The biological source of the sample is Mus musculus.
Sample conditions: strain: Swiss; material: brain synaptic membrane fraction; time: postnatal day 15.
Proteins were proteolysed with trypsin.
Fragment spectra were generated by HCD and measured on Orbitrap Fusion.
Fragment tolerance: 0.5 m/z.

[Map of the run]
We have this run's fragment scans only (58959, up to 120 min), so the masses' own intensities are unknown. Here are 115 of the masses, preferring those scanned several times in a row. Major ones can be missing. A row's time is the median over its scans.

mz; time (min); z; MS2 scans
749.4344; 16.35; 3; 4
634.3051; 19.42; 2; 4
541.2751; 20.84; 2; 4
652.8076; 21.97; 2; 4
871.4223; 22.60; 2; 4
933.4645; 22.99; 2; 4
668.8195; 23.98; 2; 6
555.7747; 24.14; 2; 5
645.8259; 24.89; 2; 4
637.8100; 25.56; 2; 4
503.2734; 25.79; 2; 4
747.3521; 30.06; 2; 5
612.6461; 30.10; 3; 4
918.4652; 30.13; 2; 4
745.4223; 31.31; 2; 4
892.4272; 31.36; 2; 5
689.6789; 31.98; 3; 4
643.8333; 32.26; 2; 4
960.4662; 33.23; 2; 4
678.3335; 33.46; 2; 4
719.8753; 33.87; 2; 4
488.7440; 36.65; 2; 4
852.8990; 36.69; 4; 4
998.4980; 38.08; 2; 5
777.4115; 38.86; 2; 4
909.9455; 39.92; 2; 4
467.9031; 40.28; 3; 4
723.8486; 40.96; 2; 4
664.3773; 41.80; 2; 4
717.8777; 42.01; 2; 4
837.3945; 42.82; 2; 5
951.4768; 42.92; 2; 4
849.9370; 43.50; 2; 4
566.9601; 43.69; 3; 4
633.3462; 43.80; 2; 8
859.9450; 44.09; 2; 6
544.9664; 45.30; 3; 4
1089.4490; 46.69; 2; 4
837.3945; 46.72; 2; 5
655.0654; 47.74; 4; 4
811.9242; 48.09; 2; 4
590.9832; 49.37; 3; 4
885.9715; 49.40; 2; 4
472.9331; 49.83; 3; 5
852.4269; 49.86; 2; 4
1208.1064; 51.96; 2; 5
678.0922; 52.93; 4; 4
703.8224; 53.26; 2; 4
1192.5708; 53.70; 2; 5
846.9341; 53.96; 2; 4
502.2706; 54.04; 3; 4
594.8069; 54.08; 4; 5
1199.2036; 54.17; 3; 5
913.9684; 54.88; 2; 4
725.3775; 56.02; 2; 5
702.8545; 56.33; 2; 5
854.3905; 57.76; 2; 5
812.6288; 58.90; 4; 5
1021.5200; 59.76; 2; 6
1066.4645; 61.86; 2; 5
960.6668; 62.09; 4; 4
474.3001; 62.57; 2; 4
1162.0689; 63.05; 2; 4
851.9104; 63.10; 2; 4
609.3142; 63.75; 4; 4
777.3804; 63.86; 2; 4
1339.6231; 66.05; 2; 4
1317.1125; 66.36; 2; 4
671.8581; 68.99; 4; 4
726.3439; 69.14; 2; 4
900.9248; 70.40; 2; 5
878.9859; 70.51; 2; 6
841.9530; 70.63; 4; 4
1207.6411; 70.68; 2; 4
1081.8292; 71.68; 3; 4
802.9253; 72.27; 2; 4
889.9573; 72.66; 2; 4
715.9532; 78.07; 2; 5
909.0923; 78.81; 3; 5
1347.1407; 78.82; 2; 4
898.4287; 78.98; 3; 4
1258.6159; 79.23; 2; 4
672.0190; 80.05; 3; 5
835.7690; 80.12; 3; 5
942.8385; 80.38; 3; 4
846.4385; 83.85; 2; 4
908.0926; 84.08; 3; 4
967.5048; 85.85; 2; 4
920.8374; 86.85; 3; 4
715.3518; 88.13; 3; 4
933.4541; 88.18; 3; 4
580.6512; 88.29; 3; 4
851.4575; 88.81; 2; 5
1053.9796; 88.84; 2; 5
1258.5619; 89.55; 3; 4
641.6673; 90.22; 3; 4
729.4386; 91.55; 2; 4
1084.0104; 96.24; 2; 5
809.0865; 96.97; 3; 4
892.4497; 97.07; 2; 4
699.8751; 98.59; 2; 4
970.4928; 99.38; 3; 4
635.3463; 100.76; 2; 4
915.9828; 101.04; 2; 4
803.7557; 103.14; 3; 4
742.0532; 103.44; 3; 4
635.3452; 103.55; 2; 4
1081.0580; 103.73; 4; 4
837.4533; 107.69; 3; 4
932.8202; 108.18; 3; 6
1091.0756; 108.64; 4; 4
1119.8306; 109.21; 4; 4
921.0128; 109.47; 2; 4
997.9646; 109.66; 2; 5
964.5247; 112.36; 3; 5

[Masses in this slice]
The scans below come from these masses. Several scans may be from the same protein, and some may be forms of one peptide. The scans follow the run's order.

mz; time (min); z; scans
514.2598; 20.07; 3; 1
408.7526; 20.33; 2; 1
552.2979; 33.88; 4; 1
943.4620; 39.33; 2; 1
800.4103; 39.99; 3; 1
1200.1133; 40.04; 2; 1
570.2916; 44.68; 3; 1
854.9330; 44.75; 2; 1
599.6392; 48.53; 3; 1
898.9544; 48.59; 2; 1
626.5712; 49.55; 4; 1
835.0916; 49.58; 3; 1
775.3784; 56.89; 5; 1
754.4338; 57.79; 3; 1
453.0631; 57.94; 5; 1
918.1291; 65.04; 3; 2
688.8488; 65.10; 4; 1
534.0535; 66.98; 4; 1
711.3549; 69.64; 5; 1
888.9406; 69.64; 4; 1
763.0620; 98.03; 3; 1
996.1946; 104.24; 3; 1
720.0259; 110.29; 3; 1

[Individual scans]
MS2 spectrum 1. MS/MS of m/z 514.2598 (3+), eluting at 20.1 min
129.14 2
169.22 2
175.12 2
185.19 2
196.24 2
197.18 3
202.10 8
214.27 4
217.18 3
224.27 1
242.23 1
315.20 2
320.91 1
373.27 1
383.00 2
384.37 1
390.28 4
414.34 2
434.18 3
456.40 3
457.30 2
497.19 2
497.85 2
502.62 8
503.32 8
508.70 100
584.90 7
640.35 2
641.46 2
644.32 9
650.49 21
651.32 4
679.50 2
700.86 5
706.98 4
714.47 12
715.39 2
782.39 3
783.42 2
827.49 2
Annotated peaks: a2 = 214.27; y3 = 390.28; y4 = 503.32; parent-18(3+) = 508.70; y9(2+) = 584.90; y10-18(2+) = 641.46; y10(2+) = 650.49; y11(2+) = 706.98
First choice: QLMQERDHLSQR, very high
From: FYVE and coiled-coil domain-containing protein 1 (Fyco1, Q8VDC1)

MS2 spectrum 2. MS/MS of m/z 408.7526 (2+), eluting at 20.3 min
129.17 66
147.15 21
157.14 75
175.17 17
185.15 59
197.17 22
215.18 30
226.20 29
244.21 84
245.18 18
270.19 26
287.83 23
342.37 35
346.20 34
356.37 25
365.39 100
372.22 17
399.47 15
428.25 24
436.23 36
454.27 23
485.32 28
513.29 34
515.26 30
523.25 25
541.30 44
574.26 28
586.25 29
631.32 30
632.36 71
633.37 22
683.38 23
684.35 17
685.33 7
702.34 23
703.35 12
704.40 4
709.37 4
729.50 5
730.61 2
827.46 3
Annotated peaks: y1-18 = 129.17; y1 = 147.15; a2 = 157.14; b2 = 185.15; y2-18 = 226.20; y2 = 244.21; y6(2+) = 365.39; y3 = 372.22; y4 = 485.32; y5 = 632.36; y5 isotope = 633.37; y6 = 729.50; y6 isotope = 730.61
First choice: SPFLKPK, very high
From: FYVE and coiled-coil domain-containing protein 1 (Fyco1, Q8VDC1)

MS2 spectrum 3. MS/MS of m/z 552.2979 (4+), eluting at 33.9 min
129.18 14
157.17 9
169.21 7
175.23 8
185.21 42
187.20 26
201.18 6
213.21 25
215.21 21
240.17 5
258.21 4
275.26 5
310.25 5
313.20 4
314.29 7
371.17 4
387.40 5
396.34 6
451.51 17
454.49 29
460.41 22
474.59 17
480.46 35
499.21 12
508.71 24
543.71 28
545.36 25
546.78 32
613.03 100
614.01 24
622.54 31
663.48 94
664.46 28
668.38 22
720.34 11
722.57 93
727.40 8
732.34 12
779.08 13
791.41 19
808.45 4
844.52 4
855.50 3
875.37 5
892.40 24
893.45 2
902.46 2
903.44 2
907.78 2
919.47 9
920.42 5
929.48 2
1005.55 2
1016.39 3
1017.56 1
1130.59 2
Annotated peaks: a1 = 129.18; y1-18 = 157.17; y1 = 175.23; b2-18 = 240.17; b2 = 258.21; b3 = 371.17; b4 or y4-17 = 499.21; y9(2+) = 546.78; b6 = 727.40; b7 = 855.50; b15(2+) = 902.46
First choice: RTIKDLQEEVSNLYNNIR at M+1, low
From: E3 UFM1-protein ligase 1 (Ufl1, Q8CCJ3), if the peptide is right

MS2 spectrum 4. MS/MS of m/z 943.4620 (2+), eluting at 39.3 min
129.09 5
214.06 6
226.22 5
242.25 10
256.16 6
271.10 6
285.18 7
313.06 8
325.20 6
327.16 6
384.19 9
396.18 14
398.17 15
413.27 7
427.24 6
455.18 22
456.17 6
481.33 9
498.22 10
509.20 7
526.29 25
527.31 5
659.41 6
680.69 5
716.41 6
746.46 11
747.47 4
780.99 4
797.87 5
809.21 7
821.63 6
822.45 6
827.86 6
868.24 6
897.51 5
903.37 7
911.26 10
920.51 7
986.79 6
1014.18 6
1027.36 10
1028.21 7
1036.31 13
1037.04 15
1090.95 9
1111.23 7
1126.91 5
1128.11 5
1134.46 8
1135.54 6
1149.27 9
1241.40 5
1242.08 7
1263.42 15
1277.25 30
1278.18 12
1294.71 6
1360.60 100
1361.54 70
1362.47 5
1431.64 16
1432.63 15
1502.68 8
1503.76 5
Annotated peaks: y1-18 = 129.09; b3 = 256.16; b4 = 384.19; a5 = 427.24; b5 = 455.18; b5 isotope = 456.17; a6 = 498.22; b6-17 = 509.20; b6 = 526.29; b6 isotope = 527.31; y6 = 659.41; y14(2+) = 716.41; y7 = 746.46; y7 isotope = 747.47; y11 = 1134.46; y11 isotope = 1135.54; y12 = 1263.42; y13 = 1360.60; y13 isotope = 1361.54; y14 = 1431.64; y14 isotope = 1432.63; y15 = 1502.68; y15 isotope = 1503.76
First choice: AALQAAPESADDSPSQLSK, high
From: Forkhead box protein O3 (Foxo3, Q9WVH4)

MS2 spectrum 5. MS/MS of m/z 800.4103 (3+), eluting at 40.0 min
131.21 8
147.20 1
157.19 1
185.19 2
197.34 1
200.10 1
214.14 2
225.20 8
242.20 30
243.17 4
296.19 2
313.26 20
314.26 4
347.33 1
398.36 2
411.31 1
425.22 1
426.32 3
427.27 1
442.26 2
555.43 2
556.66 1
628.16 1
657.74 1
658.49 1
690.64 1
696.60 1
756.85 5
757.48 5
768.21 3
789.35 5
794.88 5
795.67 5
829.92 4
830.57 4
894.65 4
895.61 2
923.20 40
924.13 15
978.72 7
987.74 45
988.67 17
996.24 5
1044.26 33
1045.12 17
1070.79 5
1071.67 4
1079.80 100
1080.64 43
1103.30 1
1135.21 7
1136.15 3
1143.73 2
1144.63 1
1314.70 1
Annotated peaks: b2-17 = 225.20; b2 = 242.20; b3-17 = 296.19; b3 = 313.26; a4 = 398.36; b4 = 426.32; y14(2+) = 829.92; y15(2+) = 894.65; y16(2+) = 923.20; y17-18(2+) = 978.72; y17(2+) = 987.74; y18(2+) = 1044.26; y19(2+) = 1079.80; y11 = 1314.70
First choice: LQALEGENTEAQELNRQQSIK, very high
From: FYVE and coiled-coil domain-containing protein 1 (Fyco1, Q8VDC1)

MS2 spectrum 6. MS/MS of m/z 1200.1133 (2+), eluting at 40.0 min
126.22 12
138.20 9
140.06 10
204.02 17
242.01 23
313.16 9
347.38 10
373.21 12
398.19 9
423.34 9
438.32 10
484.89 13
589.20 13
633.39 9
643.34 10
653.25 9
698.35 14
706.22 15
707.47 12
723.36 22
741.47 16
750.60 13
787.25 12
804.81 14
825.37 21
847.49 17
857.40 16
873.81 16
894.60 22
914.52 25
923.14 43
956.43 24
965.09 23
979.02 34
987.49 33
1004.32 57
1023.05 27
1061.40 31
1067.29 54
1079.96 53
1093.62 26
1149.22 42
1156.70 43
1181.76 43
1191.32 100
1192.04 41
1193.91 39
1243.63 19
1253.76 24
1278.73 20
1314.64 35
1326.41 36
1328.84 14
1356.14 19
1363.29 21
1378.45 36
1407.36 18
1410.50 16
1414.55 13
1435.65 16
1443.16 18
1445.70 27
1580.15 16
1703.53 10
The same neutral mass as scan 5, at another charge and at about the same time. Shared peaks include scan 5's b2, b3, y11, y15(2+), y16(2+), y17(2+) and y19(2+).
Annotated peaks: b2 = 242.01; b3 = 313.16; y3 = 347.38; a4 = 398.19; b7-18 = 723.36; b7 or y6-18 = 741.47; y15(2+) = 894.60; y16(2+) = 923.14; b9 = 956.43; y17(2+) = 987.49; y19(2+) = 1079.96; b11 = 1156.70; parent-18(2+) = 1191.32; parent-17(2+) = 1192.04; y10 = 1243.63; y11 = 1314.64
First choice: LQALEGENTEAQELNRQQSIK, very high
From: FYVE and coiled-coil domain-containing protein 1 (Fyco1, Q8VDC1)

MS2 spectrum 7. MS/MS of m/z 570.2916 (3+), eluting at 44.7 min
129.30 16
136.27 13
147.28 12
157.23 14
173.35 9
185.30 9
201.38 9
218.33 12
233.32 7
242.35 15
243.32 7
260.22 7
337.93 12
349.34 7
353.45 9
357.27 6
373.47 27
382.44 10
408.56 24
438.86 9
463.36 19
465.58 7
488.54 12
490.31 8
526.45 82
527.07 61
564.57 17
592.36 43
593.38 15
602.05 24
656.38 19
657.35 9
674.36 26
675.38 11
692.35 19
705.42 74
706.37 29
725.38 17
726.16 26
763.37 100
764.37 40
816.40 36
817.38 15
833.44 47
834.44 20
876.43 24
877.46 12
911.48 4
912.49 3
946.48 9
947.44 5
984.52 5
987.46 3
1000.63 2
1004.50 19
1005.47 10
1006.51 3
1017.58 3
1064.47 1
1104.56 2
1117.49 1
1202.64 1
Annotated peaks: y1 = 147.28; y3 = 349.34; y6(2+) = 353.45; b7(2+) = 382.44; b8(2+) = 438.86; y4 = 463.36; b4-18 = 490.31; parent-18(3+) = 564.57; y5 = 592.36; y5 isotope = 593.38; b6-18 = 674.36; b6-18 isotope = 675.38; b6 = 692.35; y6 = 705.42; y6 isotope = 706.37; b7 = 763.37; b7 isotope = 764.37; y7-17 = 816.40; y7-17 isotope = 817.38; y7 = 833.44; y7 isotope = 834.44; b8 = 876.43; b8 isotope = 877.46; y8 = 946.48; y8 isotope = 947.44; b9-17 = 987.46; b9 = 1004.50; b9 isotope = 1005.47; y9 = 1017.58; y10 = 1104.56
First choice: KEYSPSALQLENMAK, very high
From: FYVE and coiled-coil domain-containing protein 1 (Fyco1, Q8VDC1)

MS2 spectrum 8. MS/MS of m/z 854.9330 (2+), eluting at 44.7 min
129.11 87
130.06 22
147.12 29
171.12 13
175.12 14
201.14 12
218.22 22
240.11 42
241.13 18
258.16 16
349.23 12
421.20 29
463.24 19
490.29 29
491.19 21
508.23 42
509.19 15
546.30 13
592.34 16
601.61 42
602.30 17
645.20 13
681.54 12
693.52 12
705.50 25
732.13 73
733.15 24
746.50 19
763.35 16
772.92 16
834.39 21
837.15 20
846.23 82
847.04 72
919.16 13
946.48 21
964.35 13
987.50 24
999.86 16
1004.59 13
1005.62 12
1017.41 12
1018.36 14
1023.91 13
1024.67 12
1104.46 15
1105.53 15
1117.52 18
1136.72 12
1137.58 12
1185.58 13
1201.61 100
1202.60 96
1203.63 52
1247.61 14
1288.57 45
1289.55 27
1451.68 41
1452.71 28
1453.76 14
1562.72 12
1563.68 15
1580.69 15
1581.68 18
Same neutral mass as scan 7, at another charge and at about the same time. Recurring here: scan 7's b9, y1, y3, y4, y5, y8, y9 and y10.
Annotated peaks: y1-18 = 129.11; y1 = 147.12; y2-17 = 201.14; y2 = 218.22; b2-18 = 240.11; b2 = 258.16; y3 = 349.23; b3 = 421.20; y4 = 463.24; b4-18 = 490.29; b4 = 508.23; b4 isotope = 509.19; y5 = 592.34; y11(2+) = 601.61; b7 = 763.35; parent-18(2+) = 846.23; y8 = 946.48; b9-17 = 987.50; b9 = 1004.59; y9 = 1017.41; y10 = 1104.46; b10 = 1117.52; y11 = 1201.61; y12 = 1288.57; y12 isotope = 1289.55; y13 = 1451.68; y13 isotope = 1452.71; b14 = 1562.72; y14 = 1580.69; y14 isotope = 1581.68
First choice: KEYSPSALQLENMAK, very high
From: FYVE and coiled-coil domain-containing protein 1 (Fyco1, Q8VDC1)

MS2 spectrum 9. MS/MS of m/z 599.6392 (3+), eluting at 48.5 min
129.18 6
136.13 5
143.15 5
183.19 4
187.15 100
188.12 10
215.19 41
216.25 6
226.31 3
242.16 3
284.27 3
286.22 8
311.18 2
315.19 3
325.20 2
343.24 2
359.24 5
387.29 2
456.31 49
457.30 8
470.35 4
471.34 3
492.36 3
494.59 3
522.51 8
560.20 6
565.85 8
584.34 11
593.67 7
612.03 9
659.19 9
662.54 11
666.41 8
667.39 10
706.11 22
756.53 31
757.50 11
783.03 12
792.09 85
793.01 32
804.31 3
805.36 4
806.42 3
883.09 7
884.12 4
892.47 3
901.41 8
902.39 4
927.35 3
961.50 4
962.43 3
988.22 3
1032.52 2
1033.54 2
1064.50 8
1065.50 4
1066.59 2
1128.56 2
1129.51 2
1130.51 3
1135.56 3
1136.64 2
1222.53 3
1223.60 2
Annotated peaks: imm(Y) = 136.13; a2 = 187.15; b2 = 215.19; b3 = 286.22; y3 = 359.24; b4 = 387.29; y4 = 456.31; y4 isotope = 457.30; y5 = 584.34; y10(2+) = 612.03; y12(2+) = 706.11; y13(2+) = 756.53; y14-18(2+) = 783.03; y14(2+) = 792.09; y7 = 901.41; y7 isotope = 902.39; y8 = 1064.50; y8 isotope = 1065.50; y9 = 1135.56; y9 isotope = 1136.64; y10 = 1222.53; y10 isotope = 1223.60
First choice: TLATSTSAYMWKPPSR, very high
From: FYVE and coiled-coil domain-containing protein 1 (Fyco1, Q8VDC1)

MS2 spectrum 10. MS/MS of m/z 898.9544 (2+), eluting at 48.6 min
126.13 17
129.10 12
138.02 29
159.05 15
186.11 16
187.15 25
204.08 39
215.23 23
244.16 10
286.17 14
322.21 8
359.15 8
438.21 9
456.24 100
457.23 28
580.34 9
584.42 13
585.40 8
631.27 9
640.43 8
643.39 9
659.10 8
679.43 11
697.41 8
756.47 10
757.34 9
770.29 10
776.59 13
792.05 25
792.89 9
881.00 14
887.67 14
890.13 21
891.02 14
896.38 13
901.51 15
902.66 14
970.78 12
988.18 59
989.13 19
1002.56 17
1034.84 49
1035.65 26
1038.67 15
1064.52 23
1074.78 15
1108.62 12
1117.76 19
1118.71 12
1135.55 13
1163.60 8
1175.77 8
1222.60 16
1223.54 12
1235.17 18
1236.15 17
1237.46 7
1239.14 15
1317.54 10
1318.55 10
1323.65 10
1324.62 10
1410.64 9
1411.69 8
The same neutral mass as scan 9, in a different charge state and at about the same time. Recurring here: scan 9's y4, y5, y7, y8, y9, y10, y13(2+) and y14(2+).
Annotated peaks: imm(W) = 159.05; a2 = 187.15; b2 = 215.23; y2-18 = 244.16; b3 = 286.17; y3 = 359.15; y4-18 = 438.21; y4 = 456.24; y4 isotope = 457.23; y5 = 584.42; y13(2+) = 756.47; y6 = 770.29; y14(2+) = 792.05; parent-18(2+) = 890.13; b9 = 896.38; y7 = 901.51; y8 = 1064.52; y9 = 1135.55; y10 = 1222.60; y10 isotope = 1223.54; y11 = 1323.65; y12 = 1410.64; y12 isotope = 1411.69
First choice: TLATSTSAYMWKPPSR, very high
From: FYVE and coiled-coil domain-containing protein 1 (Fyco1, Q8VDC1)

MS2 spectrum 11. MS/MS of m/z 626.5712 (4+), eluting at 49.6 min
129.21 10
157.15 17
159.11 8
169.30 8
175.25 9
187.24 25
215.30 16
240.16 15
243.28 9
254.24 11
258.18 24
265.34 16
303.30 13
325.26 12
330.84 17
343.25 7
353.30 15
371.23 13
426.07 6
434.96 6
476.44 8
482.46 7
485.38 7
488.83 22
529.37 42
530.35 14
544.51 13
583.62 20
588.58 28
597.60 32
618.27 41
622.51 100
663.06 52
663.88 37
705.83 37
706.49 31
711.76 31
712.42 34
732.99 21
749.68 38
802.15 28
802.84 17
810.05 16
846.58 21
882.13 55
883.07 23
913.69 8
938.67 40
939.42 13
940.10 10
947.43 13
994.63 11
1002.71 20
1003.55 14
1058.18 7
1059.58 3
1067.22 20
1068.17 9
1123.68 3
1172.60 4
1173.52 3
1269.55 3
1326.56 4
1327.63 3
Annotated peaks: a2 = 129.21; b2 = 157.15; y1 = 175.25; b3-18 = 240.16; b3 = 258.18; y4(2+) = 265.34; y2 = 303.30; y5(2+) = 330.84; a4 = 343.25; b4-18 = 353.30; b4 = 371.23; b5-18 = 482.46; y13(3+) = 488.83; y4 = 529.37; y4 isotope = 530.35; y16(3+) = 588.58; b12(2+) = 618.27; b14-18(2+) or y19-18(3+) = 705.83; y19(3+) = 711.76; y20(3+) = 749.68; y22(3+) = 802.15; y15(2+) = 846.58; y16(2+) = 882.13; y17(2+) = 938.67; y8 = 947.43; y18(2+) = 1002.71; y19-18(2+) = 1058.18; y19(2+) = 1067.22; y20(2+) = 1123.68; y10 = 1172.60; y10 isotope = 1173.52; y11 = 1269.55; y12 = 1326.56; y12 isotope = 1327.63
First choice: VGTLEQLAEVHGPPQSAEMPEKR, very high
From: FYVE and coiled-coil domain-containing protein 1 (Fyco1, Q8VDC1)

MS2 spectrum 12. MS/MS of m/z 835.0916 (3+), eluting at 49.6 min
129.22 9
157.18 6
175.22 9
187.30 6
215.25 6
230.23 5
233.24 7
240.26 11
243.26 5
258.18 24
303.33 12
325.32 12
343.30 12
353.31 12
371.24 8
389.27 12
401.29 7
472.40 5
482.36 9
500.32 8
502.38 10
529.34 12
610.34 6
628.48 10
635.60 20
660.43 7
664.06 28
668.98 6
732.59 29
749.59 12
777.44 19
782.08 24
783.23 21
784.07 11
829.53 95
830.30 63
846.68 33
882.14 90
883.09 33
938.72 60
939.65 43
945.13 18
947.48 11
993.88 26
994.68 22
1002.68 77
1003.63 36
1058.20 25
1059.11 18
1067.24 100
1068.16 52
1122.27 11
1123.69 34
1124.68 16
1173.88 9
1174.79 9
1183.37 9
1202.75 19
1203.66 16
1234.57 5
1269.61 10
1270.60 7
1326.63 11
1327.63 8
Same neutral mass as scan 11, in a different charge state and at about the same time. Recurring here: that scan's y12, y15(2+), y16(2+), y17(2+), y18(2+), y19(2+), y20(2+) and y20(3+).
Annotated peaks: a2 = 129.22; y1 = 175.22; a3 = 230.23; b3-18 = 240.26; b3 = 258.18; y2 = 303.33; a4 = 343.30; b4-18 = 353.31; b4 = 371.24; a5 = 472.40; b5-18 = 482.36; b5 = 500.32; y4 = 529.34; b6-18 = 610.34; b6 = 628.48; y11(2+) = 635.60; y5 = 660.43; y12(2+) = 664.06; y18(3+) = 668.98; y13(2+) = 732.59; y20(3+) = 749.59; y14(2+) = 782.08; parent-18(3+) = 829.53; y15(2+) = 846.68; y16(2+) = 882.14; y17(2+) = 938.72; y8 = 947.48; y18(2+) = 1002.68; y19-18(2+) = 1058.20; y19(2+) = 1067.24; y20(2+) = 1123.69; y22(2+) = 1202.75; b12 = 1234.57; y11 = 1269.61; y11 isotope = 1270.60; y12 = 1326.63; y12 isotope = 1327.63
First choice: VGTLEQLAEVHGPPQSAEMPEKR, very high
From: FYVE and coiled-coil domain-containing protein 1 (Fyco1, Q8VDC1)

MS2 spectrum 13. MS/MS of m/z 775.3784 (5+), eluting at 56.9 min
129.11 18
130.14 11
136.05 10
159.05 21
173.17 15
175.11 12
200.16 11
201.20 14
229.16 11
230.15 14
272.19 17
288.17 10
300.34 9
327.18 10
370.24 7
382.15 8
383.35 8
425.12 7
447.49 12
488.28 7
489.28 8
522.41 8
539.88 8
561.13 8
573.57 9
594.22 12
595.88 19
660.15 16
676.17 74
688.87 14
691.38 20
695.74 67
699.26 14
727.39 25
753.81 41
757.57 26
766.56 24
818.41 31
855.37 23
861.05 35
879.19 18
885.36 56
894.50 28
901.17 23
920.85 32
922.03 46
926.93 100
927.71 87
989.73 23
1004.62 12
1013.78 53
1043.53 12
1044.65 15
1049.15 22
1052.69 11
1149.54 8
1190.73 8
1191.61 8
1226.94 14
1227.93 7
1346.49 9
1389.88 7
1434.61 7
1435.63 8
Annotated peaks: y1 = 175.11; b2 = 230.15; b3 = 327.18; y5 = 489.28; a5 = 561.13; b11(2+) = 595.88; b6 = 676.17; y13(2+) = 688.87; y8-18 = 727.39; y14(2+) = 757.57; y23(3+) = 818.41; y24(3+) = 861.05; b8 or y25(3+) = 894.50; b25(3+) = 920.85; y26(3+) = 926.93; b11 = 1190.73; y23(2+) = 1226.94; y26(2+) = 1389.88
First choice: NDPMMSFAAQPTQGSLVNQNLLHHQHQTQGALGGSR at M+2, moderate; alternatively NDPMMSFAAQPTQGSLVNQN[Deamidated]LLHHQHQTQGALGGSR at M+1, very low
The extra dalton could be deamidation or an isotope peak.
From: Forkhead box protein O3 (Foxo3, Q9WVH4)

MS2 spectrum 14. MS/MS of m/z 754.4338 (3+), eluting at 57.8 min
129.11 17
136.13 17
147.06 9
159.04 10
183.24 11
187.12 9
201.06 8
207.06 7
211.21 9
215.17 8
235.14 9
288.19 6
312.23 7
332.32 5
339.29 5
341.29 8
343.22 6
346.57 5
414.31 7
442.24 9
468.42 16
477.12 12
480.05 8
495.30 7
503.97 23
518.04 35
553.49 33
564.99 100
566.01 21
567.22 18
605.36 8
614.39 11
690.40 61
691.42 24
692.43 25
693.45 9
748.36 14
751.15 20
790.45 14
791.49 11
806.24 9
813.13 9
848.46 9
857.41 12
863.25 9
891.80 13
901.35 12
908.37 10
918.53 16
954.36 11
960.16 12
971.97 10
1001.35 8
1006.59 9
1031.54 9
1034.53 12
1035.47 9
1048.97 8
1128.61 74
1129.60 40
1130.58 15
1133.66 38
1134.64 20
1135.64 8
Annotated peaks: y1-18 = 129.11; y1 = 147.06; b2 = 159.04; y3 = 332.32; b4 = 343.22; b7(2+) = 346.57; b9(2+) = 468.42; b10(2+) = 518.04; y10(2+) = 564.99; y11-18(2+) = 605.36; y11(2+) = 614.39; b7 = 692.43; b7 isotope = 693.45; y7 = 790.45; y16(2+) = 891.80; y8 = 918.53; y17(2+) = 960.16; y9 = 1031.54; b10 = 1034.53; b10 isotope = 1035.47; y10 = 1128.61; y10 isotope = 1129.60; b11 = 1133.66; b11 isotope = 1134.64
First choice: ASLAHLVKDVVPLQEELSGKK, very high
From: FYVE and coiled-coil domain-containing protein 1 (Fyco1, Q8VDC1)

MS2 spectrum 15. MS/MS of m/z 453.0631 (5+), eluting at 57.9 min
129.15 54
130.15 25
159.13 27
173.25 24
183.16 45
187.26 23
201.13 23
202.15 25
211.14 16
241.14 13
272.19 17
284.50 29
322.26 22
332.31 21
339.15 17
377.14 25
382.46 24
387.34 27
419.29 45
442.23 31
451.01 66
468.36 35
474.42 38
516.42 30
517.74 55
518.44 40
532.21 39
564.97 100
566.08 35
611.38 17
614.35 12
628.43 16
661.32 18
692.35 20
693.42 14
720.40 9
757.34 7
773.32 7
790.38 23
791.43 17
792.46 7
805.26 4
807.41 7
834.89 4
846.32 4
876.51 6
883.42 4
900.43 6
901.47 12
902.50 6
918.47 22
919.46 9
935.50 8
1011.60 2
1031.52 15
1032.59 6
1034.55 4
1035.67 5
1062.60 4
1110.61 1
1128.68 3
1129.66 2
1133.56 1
The same neutral mass as scan 14, at another charge and at about the same time. Shared peaks include that scan's b11, y3, y7, y8, y9, y10, y10(2+) and y11(2+).
Annotated peaks: y1-18 = 129.15; b2 = 159.13; b3 = 272.19; y3 = 332.31; y10(3+) = 377.14; y4 = 419.29; b9(2+) = 468.36; y9(2+) = 516.42; b10(2+) = 517.74; y5 = 532.21; y10(2+) = 564.97; y11(2+) = 614.35; y6 = 661.32; b7 = 692.35; y7-17 = 773.32; y7 = 790.38; y15(2+) = 834.89; y8-18 = 900.43; y8-17 = 901.47; y8-17 isotope = 902.50; y8 = 918.47; y8 isotope = 919.46; b9 = 935.50; y9 = 1031.52; y9 isotope = 1032.59; b10 = 1034.55; y10-18 = 1110.61; y10 = 1128.68; y10 isotope = 1129.66; b11 = 1133.56
First choice: ASLAHLVKDVVPLQEELSGKK, very high
From: FYVE and coiled-coil domain-containing protein 1 (Fyco1, Q8VDC1)

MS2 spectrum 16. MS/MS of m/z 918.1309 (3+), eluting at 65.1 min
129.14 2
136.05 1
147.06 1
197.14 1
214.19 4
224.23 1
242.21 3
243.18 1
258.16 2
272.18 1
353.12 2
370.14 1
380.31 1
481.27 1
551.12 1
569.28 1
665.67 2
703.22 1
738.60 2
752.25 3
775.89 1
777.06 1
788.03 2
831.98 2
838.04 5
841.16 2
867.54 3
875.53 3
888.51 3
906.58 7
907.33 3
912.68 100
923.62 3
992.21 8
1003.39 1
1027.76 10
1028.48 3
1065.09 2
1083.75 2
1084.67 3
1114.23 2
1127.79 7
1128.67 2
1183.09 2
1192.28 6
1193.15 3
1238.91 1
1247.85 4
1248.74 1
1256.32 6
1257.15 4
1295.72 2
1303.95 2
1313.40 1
Annotated peaks: a2 = 214.19; b2 = 242.21; y22(3+) = 838.04; b15(2+) = 841.16; y7 = 888.51; y16(2+) = 923.62; y17(2+) = 992.21; y18(2+) = 1027.76; y20(2+) = 1127.79; y21-18(2+) = 1183.09; y21(2+) = 1192.28; y22(2+) = 1256.32
First choice: QLQESLAHLSSVEEELAEARQQEK, very high
From: FYVE and coiled-coil domain-containing protein 1 (Fyco1, Q8VDC1)

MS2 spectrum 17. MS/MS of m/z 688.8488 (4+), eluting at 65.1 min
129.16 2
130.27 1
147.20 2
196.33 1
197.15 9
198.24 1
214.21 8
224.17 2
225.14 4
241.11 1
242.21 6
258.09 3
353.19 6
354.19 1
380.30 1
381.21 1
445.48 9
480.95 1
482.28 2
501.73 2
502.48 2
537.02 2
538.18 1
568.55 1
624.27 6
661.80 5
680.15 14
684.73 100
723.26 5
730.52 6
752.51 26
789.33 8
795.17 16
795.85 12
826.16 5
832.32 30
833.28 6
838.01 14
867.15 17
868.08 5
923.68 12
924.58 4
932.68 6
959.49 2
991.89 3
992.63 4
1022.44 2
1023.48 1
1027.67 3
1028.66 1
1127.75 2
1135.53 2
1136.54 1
Same neutral mass as scan 16, in a different charge state and at about the same time. The peaks in common include that scan's b2, y16(2+), y17(2+), y18(2+), y20(2+) and y22(3+).
Annotated peaks: y1-18 = 129.16; a2 = 214.21; b2-17 = 225.14; b2 = 242.21; y2-18 = 258.09; b3-17 = 353.19; b3-17 isotope = 354.19; y9(2+) = 537.02; y17(3+) = 661.80; parent-18(4+) = 684.73; y19(3+) = 723.26; y12(2+) = 730.52; b7-18 or y20(3+) = 752.51; y21-18(3+) = 789.33; y21(3+) = 795.17; y22(3+) = 838.01; y15(2+) = 867.15; y16(2+) = 923.68; y8 = 959.49; y17(2+) = 991.89; y18(2+) = 1027.67; y20(2+) = 1127.75
First choice: QLQESLAHLSSVEEELAEARQQEK, very high
From: FYVE and coiled-coil domain-containing protein 1 (Fyco1, Q8VDC1)

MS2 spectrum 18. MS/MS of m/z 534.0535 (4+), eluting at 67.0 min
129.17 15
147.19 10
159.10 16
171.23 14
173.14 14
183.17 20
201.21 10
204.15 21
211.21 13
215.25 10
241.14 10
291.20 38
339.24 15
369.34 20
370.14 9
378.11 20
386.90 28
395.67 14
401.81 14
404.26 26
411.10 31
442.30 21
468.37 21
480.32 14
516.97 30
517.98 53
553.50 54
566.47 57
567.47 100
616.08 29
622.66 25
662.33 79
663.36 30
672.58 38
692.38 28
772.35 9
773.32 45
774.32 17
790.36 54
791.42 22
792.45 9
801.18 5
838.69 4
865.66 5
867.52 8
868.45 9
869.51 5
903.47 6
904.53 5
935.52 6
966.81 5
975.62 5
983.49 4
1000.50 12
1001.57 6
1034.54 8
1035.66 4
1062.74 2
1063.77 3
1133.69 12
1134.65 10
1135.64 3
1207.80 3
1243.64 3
Against scan 15, this peptide measures about 128.09 Da lighter. Recurring here: scan 15's b2, b7, b9, b9(2+), b10, b10(2+) and b11. Shifted by that mass: that scan's y3 to 204.15 (y2 here), y4 to 291.20 (y3 here), y5 to 404.26 (y4 here), y7 to 662.33 (y6 here), y8 to 790.36 (y7 here).
Annotated peaks: y1-18 = 129.17; y1 = 147.19; b2 = 159.10; y2 = 204.15; y3 = 291.20; y7(2+) = 395.67; y4 = 404.26; b12(3+) or b8(2+) = 411.10; b9(2+) = 468.37; b5 = 480.32; b10(2+) = 517.98; b11(2+) = 567.47; b12(2+) = 616.08; y6 = 662.33; y6 isotope = 663.36; b13(2+) = 672.58; b7 = 692.38; y7-18 = 772.35; y7 = 790.36; y7 isotope = 791.42; b15(2+) = 801.18; b16(2+) = 865.66; y8 = 903.47; b9 = 935.52; y9-17 = 983.49; y9 = 1000.50; y9 isotope = 1001.57; b10 = 1034.54; b10 isotope = 1035.66; b11 = 1133.69; b11 isotope = 1134.65
First choice: ASLAHLVKDVVPLQEELSGK, very high
From: FYVE and coiled-coil domain-containing protein 1 (Fyco1, Q8VDC1)

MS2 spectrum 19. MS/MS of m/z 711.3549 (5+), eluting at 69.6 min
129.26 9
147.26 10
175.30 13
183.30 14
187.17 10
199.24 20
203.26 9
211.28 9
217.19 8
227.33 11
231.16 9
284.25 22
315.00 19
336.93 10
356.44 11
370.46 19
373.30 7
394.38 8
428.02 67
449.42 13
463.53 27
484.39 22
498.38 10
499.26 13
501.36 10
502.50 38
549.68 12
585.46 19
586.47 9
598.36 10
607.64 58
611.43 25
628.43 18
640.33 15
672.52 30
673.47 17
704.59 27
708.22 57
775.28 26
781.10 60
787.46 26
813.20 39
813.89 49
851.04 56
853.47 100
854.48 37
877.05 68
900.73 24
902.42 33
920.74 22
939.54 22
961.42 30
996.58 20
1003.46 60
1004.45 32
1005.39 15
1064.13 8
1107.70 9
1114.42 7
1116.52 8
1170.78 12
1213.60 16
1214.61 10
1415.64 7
Annotated peaks: y1 = 147.26; a2 or y3(2+) = 199.24; b2 = 227.33; y2 = 284.25; y6(2+) = 336.93; b6(2+) = 370.46; y7(2+) = 394.38; b7(2+) = 428.02; b8(2+) = 463.53; y4 = 484.39; b4 = 498.38; y9(2+) = 502.50; y5 = 585.46; y5 isotope = 586.47; y11(2+) = 607.64; b5 = 611.43; y6 = 672.52; y6 isotope = 673.47; b21(3+) = 781.10; y7 = 787.46; b22(3+) = 813.20; b23(3+) = 851.04; y23(3+) = 853.47; y24(3+) = 877.05; y25(3+) = 900.73; y8 = 902.42; b16(2+) = 920.74; b26(3+) = 961.42; b9 = 996.58; y9 = 1003.46; y9 isotope = 1004.45; y19(2+) = 1064.13; y20(2+) = 1107.70; y10 = 1116.52; b21(2+) = 1170.78; y11 = 1213.60; y11 isotope = 1214.61
First choice: IIRDLQDAATELSHEFKEGGEPITDDSTSLHK, very high
From: FYVE and coiled-coil domain-containing protein 1 (Fyco1, Q8VDC1)

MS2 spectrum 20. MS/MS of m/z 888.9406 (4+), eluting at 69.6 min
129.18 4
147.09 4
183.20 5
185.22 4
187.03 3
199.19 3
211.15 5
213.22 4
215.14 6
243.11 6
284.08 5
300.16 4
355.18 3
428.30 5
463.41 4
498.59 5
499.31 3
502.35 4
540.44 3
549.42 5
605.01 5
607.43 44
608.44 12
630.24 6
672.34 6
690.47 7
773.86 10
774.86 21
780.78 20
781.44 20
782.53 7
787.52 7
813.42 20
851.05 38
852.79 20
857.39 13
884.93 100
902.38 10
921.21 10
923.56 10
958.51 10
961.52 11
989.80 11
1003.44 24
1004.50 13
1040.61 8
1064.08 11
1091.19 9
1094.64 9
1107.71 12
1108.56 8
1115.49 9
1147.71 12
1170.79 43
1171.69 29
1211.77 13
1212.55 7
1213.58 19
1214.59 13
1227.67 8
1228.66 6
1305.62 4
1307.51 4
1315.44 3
The same neutral mass as scan 19, in a different charge state and at about the same time. The peaks in common include that scan's y7, y8, y9, y9(2+), y11, y11(2+), y19(2+) and y20(2+).
Annotated peaks: y1-18 = 129.18; y1 = 147.09; y2 = 284.08; a3 = 355.18; b8(2+) = 463.41; y9(2+) = 502.35; b10(2+) = 549.42; y11(2+) = 607.43; y6 = 672.34; b21(3+) = 780.78; y7 = 787.52; b22(3+) or y22-18(3+) = 813.42; b23(3+) = 851.05; y16(2+) = 857.39; y8 = 902.38; y9 = 1003.44; y9 isotope = 1004.50; y19(2+) = 1064.08; y20(2+) = 1107.71; b21(2+) = 1170.79; y11 = 1213.58; y11 isotope = 1214.59; y24-18(2+) = 1305.62
First choice: IIRDLQDAATELSHEFKEGGEPITDDSTSLHK, very high
From: FYVE and coiled-coil domain-containing protein 1 (Fyco1, Q8VDC1)

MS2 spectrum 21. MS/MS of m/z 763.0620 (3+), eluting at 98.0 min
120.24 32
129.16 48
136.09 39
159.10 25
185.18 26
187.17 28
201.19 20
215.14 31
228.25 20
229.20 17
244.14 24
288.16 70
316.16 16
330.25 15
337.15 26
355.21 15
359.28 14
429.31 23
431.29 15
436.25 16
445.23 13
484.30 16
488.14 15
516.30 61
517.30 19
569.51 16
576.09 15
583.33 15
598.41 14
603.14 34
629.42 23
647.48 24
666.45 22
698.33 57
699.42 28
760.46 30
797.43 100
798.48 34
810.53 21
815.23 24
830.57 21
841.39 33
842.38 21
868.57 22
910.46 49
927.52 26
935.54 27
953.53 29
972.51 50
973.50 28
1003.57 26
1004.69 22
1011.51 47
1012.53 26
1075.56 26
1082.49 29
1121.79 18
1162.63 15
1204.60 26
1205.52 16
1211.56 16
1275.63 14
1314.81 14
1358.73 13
Annotated peaks: imm(F) = 120.24; y1-18 = 129.16; imm(Y) = 136.09; y3 = 337.15; b3 = 355.21; y4 = 436.25; b4 = 484.30; y5 = 583.33; b10(2+) = 603.14; b11-18(2+) or b5-18 = 629.42; b5 = 647.48; y6 = 698.33; y6 isotope = 699.42; b6 = 760.46; y7 = 797.43; y7 isotope = 798.48; y8 = 910.46; y9 = 1011.51; y9 isotope = 1012.53; b9 = 1075.56; y10 = 1082.49; b10 = 1204.60; b10 isotope = 1205.52; y11 = 1211.56; b11 = 1275.63; b12-18 = 1358.73
First choice: KIIEYIGEEEATLVDFVCSK at M+1, very high
From: RNA-binding protein 25 (Rbm25, B2RY56)

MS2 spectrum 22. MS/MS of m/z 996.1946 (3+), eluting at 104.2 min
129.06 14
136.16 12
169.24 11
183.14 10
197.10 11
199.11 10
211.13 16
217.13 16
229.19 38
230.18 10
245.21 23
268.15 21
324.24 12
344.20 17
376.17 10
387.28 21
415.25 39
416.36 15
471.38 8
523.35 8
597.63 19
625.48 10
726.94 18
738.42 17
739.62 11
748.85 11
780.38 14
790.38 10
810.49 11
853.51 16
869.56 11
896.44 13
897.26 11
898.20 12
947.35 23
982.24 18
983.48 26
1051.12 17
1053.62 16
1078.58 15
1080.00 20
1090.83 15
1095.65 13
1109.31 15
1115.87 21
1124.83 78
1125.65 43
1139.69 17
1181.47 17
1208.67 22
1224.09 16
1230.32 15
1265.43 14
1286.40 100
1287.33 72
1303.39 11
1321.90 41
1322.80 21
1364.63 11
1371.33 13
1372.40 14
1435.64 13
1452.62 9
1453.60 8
Annotated peaks: y1-18 = 129.06; imm(Y) = 136.16; a2 = 217.13; b2 = 245.21; b3 = 344.20; a4 = 387.28; b4 = 415.25; b4 isotope = 416.36; b6 = 625.48; b7 = 738.42; y6 = 780.38; b16(2+) = 898.20; y9 or b10-17 = 1078.58; b10 = 1095.65; y19(2+) = 1124.83; y20(2+) = 1181.47; b11 = 1208.67; y22(2+) = 1286.40; y23(2+) = 1321.90; y24(2+) = 1371.33; y12 = 1435.64
First choice: FPVAPLIPYPLITKEDINAIEMEEDK at M+1, high
From: RNA-binding protein 25 (Rbm25, B2RY56)

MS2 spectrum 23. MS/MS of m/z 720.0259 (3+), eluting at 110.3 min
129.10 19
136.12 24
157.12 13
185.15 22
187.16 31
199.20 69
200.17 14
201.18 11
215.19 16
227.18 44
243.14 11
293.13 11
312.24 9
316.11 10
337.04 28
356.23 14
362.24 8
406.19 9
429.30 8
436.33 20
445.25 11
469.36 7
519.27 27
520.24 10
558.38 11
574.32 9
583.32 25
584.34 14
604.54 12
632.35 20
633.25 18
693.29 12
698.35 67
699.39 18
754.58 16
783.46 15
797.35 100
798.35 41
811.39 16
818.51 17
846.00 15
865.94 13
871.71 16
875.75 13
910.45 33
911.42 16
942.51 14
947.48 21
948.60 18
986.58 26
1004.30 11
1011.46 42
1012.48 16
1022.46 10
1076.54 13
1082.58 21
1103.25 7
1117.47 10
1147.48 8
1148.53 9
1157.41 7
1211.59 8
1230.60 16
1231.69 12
Annotated peaks: y1-18 = 129.10; imm(Y) = 136.12; a2 = 199.20; b2 = 227.18; y3 = 337.04; b3 = 356.23; y4 = 436.33; b4 = 519.27; b4 isotope = 520.24; b10(2+) = 574.32; y5 = 583.32; b5 = 632.35; y6 = 698.35; y6 isotope = 699.39; y7 = 797.35; y7 isotope = 798.35; b7 = 818.51; y8 = 910.45; b8 = 947.48; y9 = 1011.46; y9 isotope = 1012.48; b9 = 1076.54; y10 = 1082.58; b10 = 1147.48; y11 = 1211.59; b11-18 = 1230.60; b11-18 isotope = 1231.69
First choice: IIEYIGEEEATLVDFVCSK, very high
From: RNA-binding protein 25 (Rbm25, B2RY56)

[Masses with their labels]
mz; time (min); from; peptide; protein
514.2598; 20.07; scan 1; QLMQERDHLSQR; Fyco1
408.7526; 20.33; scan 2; SPFLKPK; Fyco1
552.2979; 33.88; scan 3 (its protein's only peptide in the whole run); RTIKDLQEEVSNLYNNIR at M+1 (uncertain); Ufl1, if the peptide is right (rests on one peptide)
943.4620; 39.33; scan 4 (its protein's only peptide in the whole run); AALQAAPESADDSPSQLSK; Foxo3 (rests on one peptide)
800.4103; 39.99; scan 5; LQALEGENTEAQELNRQQSIK; Fyco1
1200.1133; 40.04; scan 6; LQALEGENTEAQELNRQQSIK; Fyco1
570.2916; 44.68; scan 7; KEYSPSALQLENMAK; Fyco1
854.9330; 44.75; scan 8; KEYSPSALQLENMAK; Fyco1
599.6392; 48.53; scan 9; TLATSTSAYMWKPPSR; Fyco1
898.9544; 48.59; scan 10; TLATSTSAYMWKPPSR; Fyco1
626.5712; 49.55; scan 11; VGTLEQLAEVHGPPQSAEMPEKR; Fyco1
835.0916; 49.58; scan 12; VGTLEQLAEVHGPPQSAEMPEKR; Fyco1
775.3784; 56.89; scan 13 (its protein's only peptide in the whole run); NDPMMSFAAQPTQGSLVNQNLLHHQHQTQGALGGSR at M+2 (uncertain); Foxo3 (rests on one peptide)
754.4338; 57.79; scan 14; ASLAHLVKDVVPLQEELSGKK; Fyco1
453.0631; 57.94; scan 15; ASLAHLVKDVVPLQEELSGKK; Fyco1
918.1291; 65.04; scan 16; QLQESLAHLSSVEEELAEARQQEK; Fyco1
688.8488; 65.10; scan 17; QLQESLAHLSSVEEELAEARQQEK; Fyco1
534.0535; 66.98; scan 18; ASLAHLVKDVVPLQEELSGK; Fyco1
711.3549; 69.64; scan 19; IIRDLQDAATELSHEFKEGGEPITDDSTSLHK; Fyco1
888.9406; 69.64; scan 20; IIRDLQDAATELSHEFKEGGEPITDDSTSLHK; Fyco1
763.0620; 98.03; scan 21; KIIEYIGEEEATLVDFVCSK at M+1; Rbm25
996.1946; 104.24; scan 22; FPVAPLIPYPLITKEDINAIEMEEDK at M+1; Rbm25
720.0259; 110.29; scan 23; IIEYIGEEEATLVDFVCSK; Rbm25

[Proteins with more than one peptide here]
- Scans 1, 2, 5, 6, 7, 8, 9, 10, 11, 12, 14, 15, 16, 17, 18, 19 and 20: 10 peptides of FYVE and coiled-coil domain-containing protein 1 (Fyco1, Q8VDC1). These scans cover residues 13-44, 139-145, 182-197, 326-340, 398-418, 434-454, 463-486 and 529-563 of its 1437 residues.
- Scans 4 and 13: 2 peptides of Forkhead box protein O3 (Foxo3, Q9WVH4). These scans cover residues 271-289 and 512-547 of its 672 residues.
- Scans 21, 22 and 23: 3 peptides of RNA-binding protein 25 (Rbm25, B2RY56). These scans cover residues 247-272 and 773-792 of its 838 residues.